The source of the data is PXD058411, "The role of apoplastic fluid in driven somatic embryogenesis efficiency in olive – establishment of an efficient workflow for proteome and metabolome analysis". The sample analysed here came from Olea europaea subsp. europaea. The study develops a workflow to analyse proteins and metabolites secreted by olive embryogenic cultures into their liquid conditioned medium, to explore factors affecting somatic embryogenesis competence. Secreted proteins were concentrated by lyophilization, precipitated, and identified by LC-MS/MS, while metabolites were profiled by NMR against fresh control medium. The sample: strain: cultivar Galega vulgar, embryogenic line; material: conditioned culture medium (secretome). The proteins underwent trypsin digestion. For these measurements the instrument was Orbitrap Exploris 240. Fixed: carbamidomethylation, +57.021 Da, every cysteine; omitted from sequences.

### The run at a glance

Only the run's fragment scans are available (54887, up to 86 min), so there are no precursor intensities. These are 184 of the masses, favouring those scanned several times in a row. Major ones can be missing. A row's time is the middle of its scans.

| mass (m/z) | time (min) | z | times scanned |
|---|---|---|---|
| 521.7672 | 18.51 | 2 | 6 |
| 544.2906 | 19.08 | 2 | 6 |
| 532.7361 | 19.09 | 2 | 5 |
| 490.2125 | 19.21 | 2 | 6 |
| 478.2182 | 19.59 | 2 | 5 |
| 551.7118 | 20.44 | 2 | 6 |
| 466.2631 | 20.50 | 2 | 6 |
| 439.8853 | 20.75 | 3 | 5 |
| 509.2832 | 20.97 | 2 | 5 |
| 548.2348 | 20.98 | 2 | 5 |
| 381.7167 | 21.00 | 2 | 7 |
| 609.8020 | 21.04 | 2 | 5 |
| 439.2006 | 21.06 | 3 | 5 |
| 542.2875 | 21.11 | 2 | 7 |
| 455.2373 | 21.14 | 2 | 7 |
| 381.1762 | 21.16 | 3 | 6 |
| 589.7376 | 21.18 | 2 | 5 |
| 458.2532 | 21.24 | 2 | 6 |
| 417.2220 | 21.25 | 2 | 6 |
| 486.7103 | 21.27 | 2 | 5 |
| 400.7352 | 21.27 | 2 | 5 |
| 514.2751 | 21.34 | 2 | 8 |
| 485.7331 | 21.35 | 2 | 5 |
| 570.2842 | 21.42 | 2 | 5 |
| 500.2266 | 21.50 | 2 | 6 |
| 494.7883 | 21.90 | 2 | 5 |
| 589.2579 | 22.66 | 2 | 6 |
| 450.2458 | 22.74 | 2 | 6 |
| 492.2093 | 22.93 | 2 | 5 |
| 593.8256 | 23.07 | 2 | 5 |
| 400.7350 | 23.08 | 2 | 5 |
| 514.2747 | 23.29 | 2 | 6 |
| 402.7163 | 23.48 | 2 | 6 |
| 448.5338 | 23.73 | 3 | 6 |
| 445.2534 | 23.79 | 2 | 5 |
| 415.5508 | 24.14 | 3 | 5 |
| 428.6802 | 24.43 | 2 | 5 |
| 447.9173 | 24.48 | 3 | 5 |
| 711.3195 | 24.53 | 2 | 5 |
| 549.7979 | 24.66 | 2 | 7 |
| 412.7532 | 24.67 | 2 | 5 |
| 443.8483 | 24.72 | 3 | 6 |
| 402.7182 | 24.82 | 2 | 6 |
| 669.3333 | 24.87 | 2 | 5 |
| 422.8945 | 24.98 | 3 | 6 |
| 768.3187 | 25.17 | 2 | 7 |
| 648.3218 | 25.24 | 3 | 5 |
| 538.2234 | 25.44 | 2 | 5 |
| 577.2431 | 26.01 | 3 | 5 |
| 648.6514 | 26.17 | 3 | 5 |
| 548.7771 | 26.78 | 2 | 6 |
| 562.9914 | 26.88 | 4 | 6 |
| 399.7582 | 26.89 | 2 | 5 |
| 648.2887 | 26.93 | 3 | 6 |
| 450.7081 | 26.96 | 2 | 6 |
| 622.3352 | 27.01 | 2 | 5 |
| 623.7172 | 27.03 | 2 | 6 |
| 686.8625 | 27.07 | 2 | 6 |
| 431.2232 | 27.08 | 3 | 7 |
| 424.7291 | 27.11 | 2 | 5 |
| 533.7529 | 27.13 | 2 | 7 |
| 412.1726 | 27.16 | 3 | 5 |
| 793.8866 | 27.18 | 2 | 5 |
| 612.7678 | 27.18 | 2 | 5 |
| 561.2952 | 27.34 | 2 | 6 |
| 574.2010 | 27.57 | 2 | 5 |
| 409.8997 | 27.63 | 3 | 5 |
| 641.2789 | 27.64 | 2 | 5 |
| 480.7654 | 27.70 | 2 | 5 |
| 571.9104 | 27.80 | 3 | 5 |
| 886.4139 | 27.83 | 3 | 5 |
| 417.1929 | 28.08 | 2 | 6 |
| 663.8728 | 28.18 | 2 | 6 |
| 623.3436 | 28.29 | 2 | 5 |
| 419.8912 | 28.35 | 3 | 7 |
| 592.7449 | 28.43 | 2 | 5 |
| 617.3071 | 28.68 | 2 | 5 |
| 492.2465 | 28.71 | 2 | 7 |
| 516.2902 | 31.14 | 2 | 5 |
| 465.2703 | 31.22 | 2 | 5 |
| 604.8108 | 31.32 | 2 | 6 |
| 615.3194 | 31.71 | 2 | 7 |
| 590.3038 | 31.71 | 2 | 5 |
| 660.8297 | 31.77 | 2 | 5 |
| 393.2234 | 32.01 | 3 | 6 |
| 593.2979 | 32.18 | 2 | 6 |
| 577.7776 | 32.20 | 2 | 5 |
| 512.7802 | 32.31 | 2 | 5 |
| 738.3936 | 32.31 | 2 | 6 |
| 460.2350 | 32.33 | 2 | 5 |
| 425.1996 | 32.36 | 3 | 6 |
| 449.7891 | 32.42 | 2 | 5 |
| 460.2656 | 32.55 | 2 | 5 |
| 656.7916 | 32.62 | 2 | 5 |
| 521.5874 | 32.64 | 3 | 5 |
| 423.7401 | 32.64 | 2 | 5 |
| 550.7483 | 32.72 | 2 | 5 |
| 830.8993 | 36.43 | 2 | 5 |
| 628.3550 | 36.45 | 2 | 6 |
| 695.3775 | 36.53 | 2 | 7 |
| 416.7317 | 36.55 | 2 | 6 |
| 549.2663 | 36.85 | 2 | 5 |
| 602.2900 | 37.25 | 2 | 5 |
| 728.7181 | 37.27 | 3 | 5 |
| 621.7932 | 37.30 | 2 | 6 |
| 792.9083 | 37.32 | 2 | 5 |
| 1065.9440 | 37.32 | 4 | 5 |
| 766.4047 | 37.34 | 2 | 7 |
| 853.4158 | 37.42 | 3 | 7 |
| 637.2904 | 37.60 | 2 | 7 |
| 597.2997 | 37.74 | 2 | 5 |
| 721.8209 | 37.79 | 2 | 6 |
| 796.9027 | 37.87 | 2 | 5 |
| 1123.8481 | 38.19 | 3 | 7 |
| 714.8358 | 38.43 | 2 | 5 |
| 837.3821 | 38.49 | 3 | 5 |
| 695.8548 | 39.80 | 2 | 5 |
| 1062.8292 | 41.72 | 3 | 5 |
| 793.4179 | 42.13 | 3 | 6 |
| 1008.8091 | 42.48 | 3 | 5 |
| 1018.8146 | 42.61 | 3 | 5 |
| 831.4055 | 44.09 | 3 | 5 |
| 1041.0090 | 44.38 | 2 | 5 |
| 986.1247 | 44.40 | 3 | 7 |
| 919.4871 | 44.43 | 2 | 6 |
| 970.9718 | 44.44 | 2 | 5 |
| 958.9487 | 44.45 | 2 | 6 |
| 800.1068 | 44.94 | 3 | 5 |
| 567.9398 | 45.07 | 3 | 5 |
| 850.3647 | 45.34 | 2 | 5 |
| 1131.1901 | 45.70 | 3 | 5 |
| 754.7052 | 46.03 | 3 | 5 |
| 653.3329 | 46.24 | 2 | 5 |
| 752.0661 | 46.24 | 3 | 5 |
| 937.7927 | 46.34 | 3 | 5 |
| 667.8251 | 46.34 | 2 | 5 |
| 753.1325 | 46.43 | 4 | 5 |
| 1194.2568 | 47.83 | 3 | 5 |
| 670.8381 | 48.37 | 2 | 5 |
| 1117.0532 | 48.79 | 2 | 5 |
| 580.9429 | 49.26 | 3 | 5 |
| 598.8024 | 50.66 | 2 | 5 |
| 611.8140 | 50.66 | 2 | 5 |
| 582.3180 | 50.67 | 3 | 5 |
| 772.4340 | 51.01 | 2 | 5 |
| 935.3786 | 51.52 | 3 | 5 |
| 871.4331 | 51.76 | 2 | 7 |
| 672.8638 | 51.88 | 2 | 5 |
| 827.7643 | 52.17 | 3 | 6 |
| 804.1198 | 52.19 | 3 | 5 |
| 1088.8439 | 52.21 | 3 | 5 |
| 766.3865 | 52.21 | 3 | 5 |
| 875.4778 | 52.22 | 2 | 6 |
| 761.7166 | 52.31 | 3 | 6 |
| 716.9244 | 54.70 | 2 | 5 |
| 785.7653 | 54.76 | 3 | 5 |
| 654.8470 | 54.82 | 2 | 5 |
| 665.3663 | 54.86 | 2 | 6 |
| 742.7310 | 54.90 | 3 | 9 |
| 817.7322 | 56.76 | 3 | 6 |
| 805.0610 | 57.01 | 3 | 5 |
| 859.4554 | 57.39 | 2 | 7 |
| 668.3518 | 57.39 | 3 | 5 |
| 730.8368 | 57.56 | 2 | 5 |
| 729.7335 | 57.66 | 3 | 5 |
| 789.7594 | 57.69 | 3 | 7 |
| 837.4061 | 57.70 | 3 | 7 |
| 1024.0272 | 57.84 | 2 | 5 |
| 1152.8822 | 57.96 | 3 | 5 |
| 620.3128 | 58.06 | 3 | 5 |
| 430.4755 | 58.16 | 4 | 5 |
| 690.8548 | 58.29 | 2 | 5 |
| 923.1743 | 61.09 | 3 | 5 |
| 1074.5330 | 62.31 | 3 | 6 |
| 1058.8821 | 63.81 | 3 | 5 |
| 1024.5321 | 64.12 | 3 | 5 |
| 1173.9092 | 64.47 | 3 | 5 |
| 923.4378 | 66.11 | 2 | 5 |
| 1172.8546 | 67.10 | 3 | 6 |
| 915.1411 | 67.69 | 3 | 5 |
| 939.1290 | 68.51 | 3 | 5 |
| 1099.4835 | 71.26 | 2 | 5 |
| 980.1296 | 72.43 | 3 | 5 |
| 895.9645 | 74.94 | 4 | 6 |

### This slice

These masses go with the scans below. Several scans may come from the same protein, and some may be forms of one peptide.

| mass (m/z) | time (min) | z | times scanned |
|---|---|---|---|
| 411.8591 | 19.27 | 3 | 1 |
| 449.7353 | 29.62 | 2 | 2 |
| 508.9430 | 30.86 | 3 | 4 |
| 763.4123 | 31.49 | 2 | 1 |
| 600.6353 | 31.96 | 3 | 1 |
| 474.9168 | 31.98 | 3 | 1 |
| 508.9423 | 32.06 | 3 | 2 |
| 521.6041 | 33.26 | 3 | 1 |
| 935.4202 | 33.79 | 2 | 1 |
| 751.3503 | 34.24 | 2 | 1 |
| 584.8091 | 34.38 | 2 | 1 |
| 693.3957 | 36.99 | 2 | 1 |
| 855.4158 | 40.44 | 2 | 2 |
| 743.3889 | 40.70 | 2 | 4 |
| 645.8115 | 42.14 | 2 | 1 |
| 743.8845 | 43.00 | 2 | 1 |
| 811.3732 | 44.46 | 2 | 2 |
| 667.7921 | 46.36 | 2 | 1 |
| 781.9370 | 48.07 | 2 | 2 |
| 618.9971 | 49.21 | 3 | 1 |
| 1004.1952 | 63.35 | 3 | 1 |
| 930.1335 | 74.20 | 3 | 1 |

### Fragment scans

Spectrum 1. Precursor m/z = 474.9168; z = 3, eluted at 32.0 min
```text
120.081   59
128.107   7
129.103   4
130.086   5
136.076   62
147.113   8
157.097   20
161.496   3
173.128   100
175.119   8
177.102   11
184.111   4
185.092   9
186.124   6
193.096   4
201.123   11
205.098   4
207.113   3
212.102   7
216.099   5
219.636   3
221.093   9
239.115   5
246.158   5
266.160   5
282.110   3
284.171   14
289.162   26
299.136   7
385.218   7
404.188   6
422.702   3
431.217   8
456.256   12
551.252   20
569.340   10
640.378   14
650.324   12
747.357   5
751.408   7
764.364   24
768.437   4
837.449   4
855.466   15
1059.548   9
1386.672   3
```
Rank 1: SIYGFSQAIATHK
Conf.: 99%
Annotation: 147.113 -> y1; 284.171 -> y2; 385.218 -> y3; 456.256 -> y4; 569.340 -> y5; 640.378 -> y6; 768.437 -> y7; 855.466 -> y8; 1059.548 -> y10; 201.123 -> b2; 129.103 -> y1-H2O; 130.086 -> y1-NH3; 266.160 -> y2-H2O; 751.408 -> y7-NH3; 837.449 -> y8-H2O; 173.128 -> a2; 177.102 -> internal GF-CO; 193.096 -> internal YG-CO; 205.098 -> internal GF; 216.099 -> internal SQ; 221.093 -> internal YG; 239.115 -> internal TH; 120.081 -> Imm-F; 136.076 -> Imm-Y

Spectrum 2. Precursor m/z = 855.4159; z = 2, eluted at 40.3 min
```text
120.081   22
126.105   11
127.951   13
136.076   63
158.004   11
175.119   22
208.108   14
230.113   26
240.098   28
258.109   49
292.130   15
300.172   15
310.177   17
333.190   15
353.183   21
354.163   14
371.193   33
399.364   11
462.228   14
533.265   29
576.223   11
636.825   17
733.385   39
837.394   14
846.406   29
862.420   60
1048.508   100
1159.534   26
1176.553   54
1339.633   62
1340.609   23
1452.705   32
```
Rank 1: QELYQWETVAESAR
Conf.: 99%
Annotation: 175.119 -> y1; 333.190 -> y3; 462.228 -> y4; 533.265 -> y5; 733.385 -> y7; 862.420 -> y8; 1048.508 -> y9; 1176.553 -> y10; 1339.633 -> y11; 1452.705 -> y12; 258.109 -> b2; 371.193 -> b3; 240.098 -> b2-H2O; 353.183 -> b3-H2O; 354.163 -> b3-NH3; 1159.534 -> b9-H2O; 230.113 -> a2; 846.406 -> precursor-H2O^2; 292.130 -> internal YQ; 136.076 -> Imm-Y

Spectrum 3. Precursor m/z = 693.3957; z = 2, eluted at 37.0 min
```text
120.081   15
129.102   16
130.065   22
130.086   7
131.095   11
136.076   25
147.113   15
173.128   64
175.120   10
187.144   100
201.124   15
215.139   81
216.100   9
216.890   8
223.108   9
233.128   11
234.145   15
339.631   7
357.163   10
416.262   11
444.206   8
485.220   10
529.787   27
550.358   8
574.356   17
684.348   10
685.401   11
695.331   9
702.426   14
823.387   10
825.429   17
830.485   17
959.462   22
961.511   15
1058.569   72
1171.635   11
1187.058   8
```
Rank 1: TIIPMQQGGLISK
Conf.: 99%
Annotation: 147.113 -> y1; 234.145 -> y2; 574.356 -> y6; 961.511 -> y9; 1058.569 -> y10; 529.787 -> y10^2; 215.139 -> b2; 129.102 -> y1-H2O; 130.086 -> y1-NH3; 187.144 -> a2; 173.128 -> internal IS-CO; 201.124 -> internal IS; 485.220 -> internal PMQQ

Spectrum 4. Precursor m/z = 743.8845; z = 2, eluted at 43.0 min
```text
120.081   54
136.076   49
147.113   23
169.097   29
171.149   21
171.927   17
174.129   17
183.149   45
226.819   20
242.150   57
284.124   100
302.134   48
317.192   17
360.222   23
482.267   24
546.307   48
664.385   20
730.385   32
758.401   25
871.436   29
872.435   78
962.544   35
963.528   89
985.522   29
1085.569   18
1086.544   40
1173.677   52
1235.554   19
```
Rank 1: DSVVTLGGPN(+0.98)WNVK
Conf.: 95%
Annotation: 147.113 -> y1; 360.222 -> y3; 546.307 -> y4; 872.435 -> y8; 985.522 -> y9; 1086.544 -> y10; 302.134 -> b3; 284.124 -> b3-H2O

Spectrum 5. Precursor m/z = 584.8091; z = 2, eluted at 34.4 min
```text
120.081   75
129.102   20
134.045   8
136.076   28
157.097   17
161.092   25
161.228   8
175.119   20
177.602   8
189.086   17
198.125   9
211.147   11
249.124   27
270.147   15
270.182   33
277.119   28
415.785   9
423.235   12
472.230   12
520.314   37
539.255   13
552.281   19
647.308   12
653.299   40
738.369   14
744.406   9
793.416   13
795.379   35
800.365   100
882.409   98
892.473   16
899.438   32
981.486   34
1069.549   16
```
Rank 1: VGLVFNSYGGR
Conf.: 99%
Annotation: 175.119 -> y1; 539.255 -> y5; 653.299 -> y6; 800.365 -> y7; 899.438 -> y8; 1069.549 -> y10; 157.097 -> b2; 270.182 -> b3; 882.409 -> y8-NH3; 129.102 -> a2; 120.081 -> Imm-F; 136.076 -> Imm-Y

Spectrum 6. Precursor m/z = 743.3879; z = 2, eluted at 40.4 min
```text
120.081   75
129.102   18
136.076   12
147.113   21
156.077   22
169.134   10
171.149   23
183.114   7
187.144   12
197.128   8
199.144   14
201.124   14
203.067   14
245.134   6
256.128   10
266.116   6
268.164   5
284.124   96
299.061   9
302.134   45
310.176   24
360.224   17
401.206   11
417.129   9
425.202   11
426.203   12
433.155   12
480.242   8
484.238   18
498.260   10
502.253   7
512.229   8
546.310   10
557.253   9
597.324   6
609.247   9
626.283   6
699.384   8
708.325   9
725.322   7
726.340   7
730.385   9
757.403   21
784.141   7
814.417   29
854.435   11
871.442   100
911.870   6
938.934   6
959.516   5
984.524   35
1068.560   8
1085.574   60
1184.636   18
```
Against scan 4, this peptide measures about 0.99 Da lighter. The peaks in common include that scan's b3, y1, y3 and y4. Shifted by that mass: scan 4's y8 to 871.442, y9 to 984.524, y10 to 1085.574.
Rank 1: DSVVTLGGPNWNVK
Conf.: 99%
Annotation: 147.113 -> y1; 360.224 -> y3; 546.310 -> y4; 757.403 -> y6; 814.417 -> y7; 871.442 -> y8; 984.524 -> y9; 1085.574 -> y10; 1184.636 -> y11; 203.067 -> b2; 302.134 -> b3; 401.206 -> b4; 502.253 -> b5; 129.102 -> y1-H2O; 1068.560 -> y10-NH3; 284.124 -> b3-H2O; 484.238 -> b5-H2O; 597.324 -> b6-H2O; 171.149 -> internal VV-CO; 183.114 -> internal VT-H2O; 199.144 -> internal VV; 201.124 -> internal VT; 512.229 -> internal PNWN

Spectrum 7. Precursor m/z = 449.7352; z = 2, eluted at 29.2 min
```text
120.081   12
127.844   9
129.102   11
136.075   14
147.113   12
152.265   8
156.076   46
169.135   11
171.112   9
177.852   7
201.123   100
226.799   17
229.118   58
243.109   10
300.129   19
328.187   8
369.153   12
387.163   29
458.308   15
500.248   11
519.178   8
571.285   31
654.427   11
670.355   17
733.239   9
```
Rank 1: DLVALSGSH
Conf.: 99%
Annotation: 156.076 -> y1; 243.109 -> y2; 300.129 -> y3; 387.163 -> y4; 500.248 -> y5; 571.285 -> y6; 670.355 -> y7; 229.118 -> b2; 328.187 -> b3; 369.153 -> y4-H2O; 201.123 -> a2; 171.112 -> internal VA

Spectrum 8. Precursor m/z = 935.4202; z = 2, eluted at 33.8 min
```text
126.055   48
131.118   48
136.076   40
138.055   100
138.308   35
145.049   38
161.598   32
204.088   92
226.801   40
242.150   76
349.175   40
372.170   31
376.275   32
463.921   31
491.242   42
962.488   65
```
Rank 1: IQYSVNWNEEDAASDK with an M+1 precursor
Conf.: 45%
Not ruled out: other (confidence 55%)
Annotation: 349.175 -> y3; 491.242 -> y5; 242.150 -> b2; 136.076 -> Imm-Y

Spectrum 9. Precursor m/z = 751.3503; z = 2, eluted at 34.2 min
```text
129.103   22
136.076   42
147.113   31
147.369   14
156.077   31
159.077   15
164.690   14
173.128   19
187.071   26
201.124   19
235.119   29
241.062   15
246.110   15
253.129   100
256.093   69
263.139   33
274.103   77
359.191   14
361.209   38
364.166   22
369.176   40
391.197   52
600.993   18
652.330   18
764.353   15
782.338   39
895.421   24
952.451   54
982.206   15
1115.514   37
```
Rank 1: DASLYGLGENTQPH
Conf.: 99%
Annotation: 156.077 -> y1; 253.129 -> y2; 782.338 -> y7; 895.421 -> y8; 952.451 -> y9; 1115.514 -> y10; 187.071 -> b2; 274.103 -> b3; 235.119 -> y2-H2O; 364.166 -> y3-NH3; 256.093 -> b3-H2O; 369.176 -> b4-H2O; 159.077 -> a2; 246.110 -> a3; 173.128 -> internal SL-CO; 201.124 -> internal SL; 391.197 -> internal YGLG; 136.076 -> Imm-Y

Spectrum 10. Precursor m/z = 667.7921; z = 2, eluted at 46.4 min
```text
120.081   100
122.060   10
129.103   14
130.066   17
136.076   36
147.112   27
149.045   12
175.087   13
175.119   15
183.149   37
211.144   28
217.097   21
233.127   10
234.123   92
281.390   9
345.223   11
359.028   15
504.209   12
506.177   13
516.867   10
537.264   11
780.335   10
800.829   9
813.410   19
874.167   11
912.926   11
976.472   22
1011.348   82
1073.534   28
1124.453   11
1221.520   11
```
Rank 1: no peptide assigned

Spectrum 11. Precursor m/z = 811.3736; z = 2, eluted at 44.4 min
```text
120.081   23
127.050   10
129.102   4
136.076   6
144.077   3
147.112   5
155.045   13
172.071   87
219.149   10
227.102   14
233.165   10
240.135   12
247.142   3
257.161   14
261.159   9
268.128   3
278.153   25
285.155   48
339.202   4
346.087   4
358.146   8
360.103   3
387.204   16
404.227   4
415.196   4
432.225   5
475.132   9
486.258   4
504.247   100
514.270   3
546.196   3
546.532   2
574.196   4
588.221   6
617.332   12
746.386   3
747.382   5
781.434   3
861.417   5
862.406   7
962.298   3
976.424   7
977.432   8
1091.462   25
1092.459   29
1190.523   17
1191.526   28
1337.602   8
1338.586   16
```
Rank 1: GNLFVDDDELPEMK
Conf.: 99%
Annotation: 147.112 -> y1; 278.153 -> y2; 504.247 -> y4; 617.332 -> y5; 976.424 -> y8; 1091.462 -> y9; 1190.523 -> y10; 1337.602 -> y11; 172.071 -> b2; 285.155 -> b3; 432.225 -> b4; 129.102 -> y1-H2O; 155.045 -> b2-NH3; 268.128 -> b3-NH3; 415.196 -> b4-NH3; 514.270 -> b5-NH3; 144.077 -> a2; 257.161 -> a3; 404.227 -> a4; 219.149 -> internal FV-CO; 227.102 -> internal PE; 233.165 -> internal LF-CO; 247.142 -> internal FV; 261.159 -> internal LF; 346.087 -> internal DDD; 360.103 -> internal DDE; 475.132 -> internal DDDE; 120.081 -> Imm-F; 977.432 -> y8+i; 1092.459 -> y9+i

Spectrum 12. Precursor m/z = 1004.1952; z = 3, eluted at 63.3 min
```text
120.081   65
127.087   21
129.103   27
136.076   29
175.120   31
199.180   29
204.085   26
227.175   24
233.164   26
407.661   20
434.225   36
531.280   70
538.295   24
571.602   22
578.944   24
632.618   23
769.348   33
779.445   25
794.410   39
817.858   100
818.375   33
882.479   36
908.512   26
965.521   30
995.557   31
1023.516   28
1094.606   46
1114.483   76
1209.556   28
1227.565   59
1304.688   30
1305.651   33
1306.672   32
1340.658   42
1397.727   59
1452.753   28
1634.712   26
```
Rank 1: IPQSQISQIVYGPSNPSFTSVLQSYIR with an M+1 precursor
Conf.: 80%
Not ruled out: IPQSQISQIVYGPSN(+0.98)PSFTSVLQSYIR (confidence 10%)
The extra dalton could be deamidation or an isotope peak.
Annotation (best match): 175.120 -> y1; 538.295 -> y4; 779.445 -> y6; 1397.727 -> y12; 882.479 -> b8; 995.557 -> b9; 1094.606 -> b10; 120.081 -> Imm-F; 136.076 -> Imm-Y

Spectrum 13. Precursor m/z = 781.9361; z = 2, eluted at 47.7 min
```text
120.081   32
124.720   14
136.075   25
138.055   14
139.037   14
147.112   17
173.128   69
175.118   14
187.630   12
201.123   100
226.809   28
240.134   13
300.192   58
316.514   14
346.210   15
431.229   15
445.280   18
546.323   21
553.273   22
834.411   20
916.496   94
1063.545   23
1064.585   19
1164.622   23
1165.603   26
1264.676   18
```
Rank 1: SLVVTFPMAATVGAAK
Conf.: 99%
Annotation: 147.112 -> y1; 346.210 -> y4; 445.280 -> y5; 546.323 -> y6; 916.496 -> y10; 1063.545 -> y11; 1164.622 -> y12; 201.123 -> b2; 300.192 -> b3; 173.128 -> a2; 120.081 -> Imm-F

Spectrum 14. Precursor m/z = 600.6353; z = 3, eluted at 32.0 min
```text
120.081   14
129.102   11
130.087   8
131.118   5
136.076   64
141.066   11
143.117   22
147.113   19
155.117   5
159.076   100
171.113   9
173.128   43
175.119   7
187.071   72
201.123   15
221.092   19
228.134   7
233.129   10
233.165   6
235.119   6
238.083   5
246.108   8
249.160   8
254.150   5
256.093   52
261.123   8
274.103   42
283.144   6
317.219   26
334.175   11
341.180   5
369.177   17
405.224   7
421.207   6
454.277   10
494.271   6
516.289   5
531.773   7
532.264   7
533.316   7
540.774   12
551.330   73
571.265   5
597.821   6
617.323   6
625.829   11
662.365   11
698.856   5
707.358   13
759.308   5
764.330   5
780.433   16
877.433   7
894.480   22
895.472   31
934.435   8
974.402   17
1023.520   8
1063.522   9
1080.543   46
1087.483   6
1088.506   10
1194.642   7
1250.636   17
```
Against scan 9, the neutral mass is about 298.20 Da heavier. The peaks in common include scan 9's b2 and b3. Moved by the same mass: that scan's y1 to 454.277 (y4 here), y2 to 551.330 (y5 here), y7 to 1080.543 (y10 here).
Rank 1: DASLYGLGENTQPHGIK
Conf.: 99%
Annotation: 147.113 -> y1; 317.219 -> y3; 454.277 -> y4; 551.330 -> y5; 780.433 -> y7; 894.480 -> y8; 1023.520 -> y9; 1080.543 -> y10; 540.774 -> y10^2; 625.829 -> y12^2; 707.358 -> y13^2; 187.071 -> b2; 274.103 -> b3; 129.102 -> y1-H2O; 130.087 -> y1-NH3; 662.365 -> y6-NH3; 1063.522 -> y10-NH3; 531.773 -> y10-H2O^2; 532.264 -> y10-NH3^2; 256.093 -> b3-H2O; 369.177 -> b4-H2O; 159.076 -> a2; 246.108 -> a3; 143.117 -> internal GL-CO; 171.113 -> internal GL; 173.128 -> internal SL-CO; 201.123 -> internal SL; 221.092 -> internal YG; 228.134 -> internal GLG; 235.119 -> internal PH; 334.175 -> internal LYG; 405.224 -> internal PHGI; 421.207 -> internal SLYG; 136.076 -> Imm-Y

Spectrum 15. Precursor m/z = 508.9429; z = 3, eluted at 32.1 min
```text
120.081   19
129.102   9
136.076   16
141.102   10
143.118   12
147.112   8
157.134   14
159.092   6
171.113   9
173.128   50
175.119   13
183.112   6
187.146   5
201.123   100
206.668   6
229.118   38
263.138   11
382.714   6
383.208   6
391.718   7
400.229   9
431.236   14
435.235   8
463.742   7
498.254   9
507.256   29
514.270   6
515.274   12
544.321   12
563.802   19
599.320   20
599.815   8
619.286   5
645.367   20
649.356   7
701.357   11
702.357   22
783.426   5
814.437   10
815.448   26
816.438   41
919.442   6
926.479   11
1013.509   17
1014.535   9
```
Relative to scan 7, this peptide measures about 626.35 Da heavier. The peaks in common include that scan's b2. Shifted by that mass: that scan's y3 to 926.479 (y9 here), y4 to 1013.509 (y10 here).
Rank 1: DLVALSGSHTIGQAR
Conf.: 99%
Annotation: 175.119 -> y1; 431.236 -> y4; 544.321 -> y5; 645.367 -> y6; 391.718 -> y7^2; 435.235 -> y8^2; 926.479 -> y9; 463.742 -> y9^2; 1013.509 -> y10; 507.256 -> y10^2; 563.802 -> y11^2; 599.320 -> y12^2; 229.118 -> b2; 382.714 -> y7-H2O^2; 383.208 -> y7-NH3^2; 498.254 -> y10-H2O^2; 201.123 -> a2; 143.118 -> internal VA-CO; 171.113 -> internal VA

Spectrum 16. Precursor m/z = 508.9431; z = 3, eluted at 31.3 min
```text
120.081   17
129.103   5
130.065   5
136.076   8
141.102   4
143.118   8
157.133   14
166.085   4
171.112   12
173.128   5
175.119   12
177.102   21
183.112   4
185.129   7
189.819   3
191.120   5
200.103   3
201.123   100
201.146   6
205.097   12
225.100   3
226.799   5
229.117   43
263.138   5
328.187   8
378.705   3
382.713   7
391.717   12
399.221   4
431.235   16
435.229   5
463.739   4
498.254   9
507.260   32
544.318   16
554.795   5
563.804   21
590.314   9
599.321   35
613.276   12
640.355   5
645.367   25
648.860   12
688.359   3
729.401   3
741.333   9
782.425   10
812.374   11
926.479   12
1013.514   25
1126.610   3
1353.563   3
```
The same precursor as scan 15. Recurring here: that scan's y7^2, y8^2, y9, y9^2, y10, y10^2, y11^2 and y12^2.
Rank 1: DLVALSGSHTIGQAR
Conf.: 99%
Annotation: 175.119 -> y1; 431.235 -> y4; 544.318 -> y5; 645.367 -> y6; 782.425 -> y7; 391.717 -> y7^2; 435.229 -> y8^2; 926.479 -> y9; 463.739 -> y9^2; 1013.514 -> y10; 507.260 -> y10^2; 1126.610 -> y11; 563.804 -> y11^2; 599.321 -> y12^2; 648.860 -> y13^2; 229.117 -> b2; 328.187 -> b3; 399.221 -> b4; 382.713 -> y7-H2O^2; 498.254 -> y10-H2O^2; 554.795 -> y11-H2O^2; 590.314 -> y12-H2O^2; 201.123 -> a2; 143.118 -> internal VA-CO; 157.133 -> internal AL-CO; 171.112 -> internal VA; 185.129 -> internal AL; 200.103 -> internal QA; 225.100 -> internal SH

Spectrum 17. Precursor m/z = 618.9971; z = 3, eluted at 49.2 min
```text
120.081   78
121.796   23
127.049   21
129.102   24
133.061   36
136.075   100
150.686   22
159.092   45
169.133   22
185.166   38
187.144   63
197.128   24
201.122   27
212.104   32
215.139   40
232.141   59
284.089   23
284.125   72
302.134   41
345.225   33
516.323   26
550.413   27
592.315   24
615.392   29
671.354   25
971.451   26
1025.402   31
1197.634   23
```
Rank 1: DSVVTLGGPNWNVK(+43.01)LGR
Conf.: 40%
Not ruled out: other (confidence 60%)
Annotation: 232.141 -> y2; 345.225 -> y3; 516.323 -> y4; 615.392 -> y5; 592.315 -> y10^2; 302.134 -> b3; 284.125 -> b3-H2O; 212.104 -> internal GGP; 159.092 -> Imm-W

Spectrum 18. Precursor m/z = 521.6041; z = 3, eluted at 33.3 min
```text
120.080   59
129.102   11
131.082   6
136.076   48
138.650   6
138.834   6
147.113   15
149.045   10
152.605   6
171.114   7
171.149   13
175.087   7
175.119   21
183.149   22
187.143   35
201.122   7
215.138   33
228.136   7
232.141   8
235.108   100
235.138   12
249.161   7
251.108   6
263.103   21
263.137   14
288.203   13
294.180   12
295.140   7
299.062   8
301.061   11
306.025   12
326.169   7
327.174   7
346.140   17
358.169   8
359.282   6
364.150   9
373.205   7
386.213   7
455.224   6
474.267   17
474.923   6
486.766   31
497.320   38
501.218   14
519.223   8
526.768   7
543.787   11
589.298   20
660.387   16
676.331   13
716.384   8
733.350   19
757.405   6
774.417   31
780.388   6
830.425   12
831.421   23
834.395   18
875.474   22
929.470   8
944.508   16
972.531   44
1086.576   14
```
Rank 1: DFTLNPTNYPRPK
Conf.: 99%
Annotation: 147.113 -> y1; 497.320 -> y4; 249.161 -> y4^2; 660.387 -> y5; 774.417 -> y6; 875.474 -> y7; 972.531 -> y8; 486.766 -> y8^2; 1086.576 -> y9; 543.787 -> y9^2; 263.103 -> b2; 364.150 -> b3; 129.102 -> y1-H2O; 757.405 -> y6-NH3; 346.140 -> b3-H2O; 235.108 -> a2; 187.143 -> internal TL-CO; 215.138 -> internal TL; 228.136 -> internal LN; 120.080 -> Imm-F; 136.076 -> Imm-Y

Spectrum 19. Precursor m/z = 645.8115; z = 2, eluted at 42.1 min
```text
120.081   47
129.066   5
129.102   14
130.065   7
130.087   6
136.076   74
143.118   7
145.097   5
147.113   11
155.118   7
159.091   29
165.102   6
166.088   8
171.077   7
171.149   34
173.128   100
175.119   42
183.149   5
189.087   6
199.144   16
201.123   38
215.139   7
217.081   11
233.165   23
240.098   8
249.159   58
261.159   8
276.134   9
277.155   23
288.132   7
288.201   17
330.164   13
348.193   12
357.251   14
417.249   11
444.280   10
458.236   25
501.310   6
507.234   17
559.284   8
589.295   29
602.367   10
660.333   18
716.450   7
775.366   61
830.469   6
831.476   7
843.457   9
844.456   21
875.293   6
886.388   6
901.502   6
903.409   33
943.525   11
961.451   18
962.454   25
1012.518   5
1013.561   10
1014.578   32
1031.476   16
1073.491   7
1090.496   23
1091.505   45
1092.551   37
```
Rank 1: TVEWWGDEIR
Conf.: 99%
Annotation: 175.119 -> y1; 288.201 -> y2; 417.249 -> y3; 589.295 -> y5; 775.366 -> y6; 961.451 -> y7; 1090.496 -> y8; 201.123 -> b2; 330.164 -> b3; 173.128 -> a2; 159.091 -> Imm-W

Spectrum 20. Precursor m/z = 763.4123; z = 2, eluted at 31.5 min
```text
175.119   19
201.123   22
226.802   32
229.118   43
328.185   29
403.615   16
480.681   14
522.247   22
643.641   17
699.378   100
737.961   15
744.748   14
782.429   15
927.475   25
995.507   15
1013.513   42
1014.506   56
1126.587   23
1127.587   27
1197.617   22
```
Rank 1: DLVALSGSHTIGQAR with an M+1 precursor
Conf.: 90%
Annotation: 175.119 -> y1; 782.429 -> y7; 1013.513 -> y10; 1126.587 -> y11; 229.118 -> b2; 328.185 -> b3; 995.507 -> y10-H2O; 201.123 -> a2; 1127.587 -> y11+i

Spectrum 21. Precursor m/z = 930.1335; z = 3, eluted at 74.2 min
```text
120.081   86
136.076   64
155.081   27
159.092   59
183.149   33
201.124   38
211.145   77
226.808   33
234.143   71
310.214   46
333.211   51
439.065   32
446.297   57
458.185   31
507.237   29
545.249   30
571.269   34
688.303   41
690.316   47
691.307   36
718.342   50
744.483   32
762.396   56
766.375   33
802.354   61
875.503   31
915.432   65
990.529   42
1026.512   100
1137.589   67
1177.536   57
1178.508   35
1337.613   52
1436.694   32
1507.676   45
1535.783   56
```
Rank 1: TSTDALFPPGSWYNLFDMAQVIVSK with an M+1 precursor
Conf.: 90%
Annotation: 234.143 -> y2; 333.211 -> y3; 446.297 -> y4; 875.503 -> y8; 990.529 -> y9; 1137.589 -> y10; 1026.512 -> y18^2; 458.185 -> b5-H2O; 571.269 -> b6-H2O; 718.342 -> b7-H2O; 155.081 -> internal PG; 688.303 -> internal PPGSWY; 120.081 -> Imm-F; 136.076 -> Imm-Y; 159.092 -> Imm-W

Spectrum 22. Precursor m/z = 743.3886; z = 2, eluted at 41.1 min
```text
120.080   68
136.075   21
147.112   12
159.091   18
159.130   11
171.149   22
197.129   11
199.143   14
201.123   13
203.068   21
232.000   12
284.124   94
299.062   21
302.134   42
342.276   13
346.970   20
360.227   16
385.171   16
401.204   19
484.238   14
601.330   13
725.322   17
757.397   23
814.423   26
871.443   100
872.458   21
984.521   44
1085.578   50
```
The same precursor as scan 6. Shared peaks include scan 6's b4, y1, y3, y6, y7, y8, y9 and y10.
Rank 1: DSVVTLGGPNWNVK
Conf.: 99%
Annotation: 147.112 -> y1; 360.227 -> y3; 757.397 -> y6; 814.423 -> y7; 871.443 -> y8; 984.521 -> y9; 1085.578 -> y10; 203.068 -> b2; 302.134 -> b3; 401.204 -> b4; 284.124 -> b3-H2O; 484.238 -> b5-H2O; 171.149 -> internal VV-CO; 199.143 -> internal VV; 201.123 -> internal VT; 159.091 -> Imm-W

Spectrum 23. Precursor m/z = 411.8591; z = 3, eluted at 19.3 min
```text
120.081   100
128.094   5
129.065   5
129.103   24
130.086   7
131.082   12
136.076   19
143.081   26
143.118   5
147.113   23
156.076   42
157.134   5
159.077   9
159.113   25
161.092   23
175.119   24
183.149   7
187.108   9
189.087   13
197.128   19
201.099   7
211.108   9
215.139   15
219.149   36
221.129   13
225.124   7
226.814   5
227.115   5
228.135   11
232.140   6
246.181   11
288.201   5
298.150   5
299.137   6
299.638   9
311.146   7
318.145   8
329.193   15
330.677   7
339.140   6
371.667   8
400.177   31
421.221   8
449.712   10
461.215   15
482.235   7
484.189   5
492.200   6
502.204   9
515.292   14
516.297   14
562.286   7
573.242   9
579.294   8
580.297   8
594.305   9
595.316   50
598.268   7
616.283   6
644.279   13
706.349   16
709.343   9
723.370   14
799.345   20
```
Rank 1: STFVGSGHYAAH
Conf.: 99%
Annotation: 156.076 -> y1; 227.115 -> y2; 298.150 -> y3; 461.215 -> y4; 598.268 -> y5; 299.638 -> y5^2; 371.667 -> y7^2; 799.345 -> y8; 400.177 -> y8^2; 449.712 -> y9^2; 189.087 -> b2; 318.145 -> b3-H2O; 161.092 -> a2; 339.140 -> internal GSGH; 120.081 -> Imm-F; 136.076 -> Imm-Y

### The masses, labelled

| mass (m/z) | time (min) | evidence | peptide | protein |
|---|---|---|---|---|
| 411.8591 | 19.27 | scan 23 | STFVGSGHYAAH | Alpha-xylosidase 1-like (A0A8S0VLH7) |
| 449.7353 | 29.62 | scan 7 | DLVALSGSH | Peroxidase (A0A8S0PTA3) |
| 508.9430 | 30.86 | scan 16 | DLVALSGSHTIGQAR | Peroxidase (A0A8S0PTA3) |
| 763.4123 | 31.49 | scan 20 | DLVALSGSHTIGQAR with an M+1 precursor | Peroxidase (A0A8S0PTA3) |
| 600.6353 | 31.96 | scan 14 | DASLYGLGENTQPHGIK | Alpha-xylosidase 1-like (A0A8S0VLH7) |
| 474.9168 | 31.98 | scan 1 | SIYGFSQAIATHK | Alpha-xylosidase 1-like (A0A8S0VLH7) |
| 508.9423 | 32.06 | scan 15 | DLVALSGSHTIGQAR | Peroxidase (A0A8S0PTA3) |
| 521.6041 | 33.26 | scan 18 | DFTLNPTNYPRPK | Alpha-xylosidase 1-like (A0A8S0VLH7) |
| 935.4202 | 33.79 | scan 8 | IQYSVNWNEEDAASDK with an M+1 precursor (only a guess) | Berberine bridge enzyme-like 21 (A0A8S0RWJ1), if the peptide is right |
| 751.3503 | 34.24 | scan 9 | DASLYGLGENTQPH | Alpha-xylosidase 1-like (A0A8S0VLH7) |
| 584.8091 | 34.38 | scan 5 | VGLVFNSYGGR | Berberine bridge enzyme-like 21 (A0A8S0RWJ1) |
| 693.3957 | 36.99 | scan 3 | TIIPMQQGGLISK | Alpha-xylosidase 1-like (A0A8S0VLH7) |
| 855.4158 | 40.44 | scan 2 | QELYQWETVAESAR | Alpha-xylosidase 1-like (A0A8S0VLH7) |
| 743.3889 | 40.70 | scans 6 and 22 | DSVVTLGGPNWNVK | Peroxidase (A0A8S0PTA3) |
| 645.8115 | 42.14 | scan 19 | TVEWWGDEIR | Alpha-xylosidase 1-like (A0A8S0VLH7) |
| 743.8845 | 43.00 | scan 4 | DSVVTLGGPN(+0.98)WNVK | Peroxidase (A0A8S0PTA3) |
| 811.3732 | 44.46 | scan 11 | GNLFVDDDELPEMK | Alpha-xylosidase 1-like (A0A8S0VLH7) |
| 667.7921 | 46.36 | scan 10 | unassigned | - |
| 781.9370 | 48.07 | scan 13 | SLVVTFPMAATVGAAK | Alpha-xylosidase 1-like (A0A8S0VLH7) |
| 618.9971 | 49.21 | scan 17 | DSVVTLGGPNWNVK(+43.01)LGR (only a guess) | Peroxidase (A0A8S0PTA3), if the peptide is right |
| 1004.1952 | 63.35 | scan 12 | IPQSQISQIVYGPSNPSFTSVLQSYIR with an M+1 precursor (uncertain) | Berberine bridge enzyme-like 21 (A0A8S0RWJ1) |
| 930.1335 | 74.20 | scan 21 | TSTDALFPPGSWYNLFDMAQVIVSK with an M+1 precursor | Alpha-xylosidase 1-like (A0A8S0VLH7) |

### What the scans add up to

- Scans 1, 2, 3, 9, 11, 13, 14, 18, 19, 21 and 23: 11 peptides of Alpha-xylosidase 1-like (OLEA9_A069739, A0A8S0VLH7). These scans cover residues 195-211, 358-370, 438-447, 541-553, 569-580, 650-663, 728-752, 774-786 and 794-823 of its 941 residues.
- Scans 4, 6, 7, 15, 16, 20 and 22: 3 peptides of Peroxidase (OLEA9_A064890, A0A8S0PTA3). These scans cover residues 129-142 and 183-197 of its 319 residues. Scan 17 may belong here too.
- Scans 5 and 12: 2 peptides of Berberine bridge enzyme-like 21 (OLEA9_A020299, A0A8S0RWJ1). These scans cover residues 40-66 and 397-407 of its 537 residues. Scan 8 may belong here too.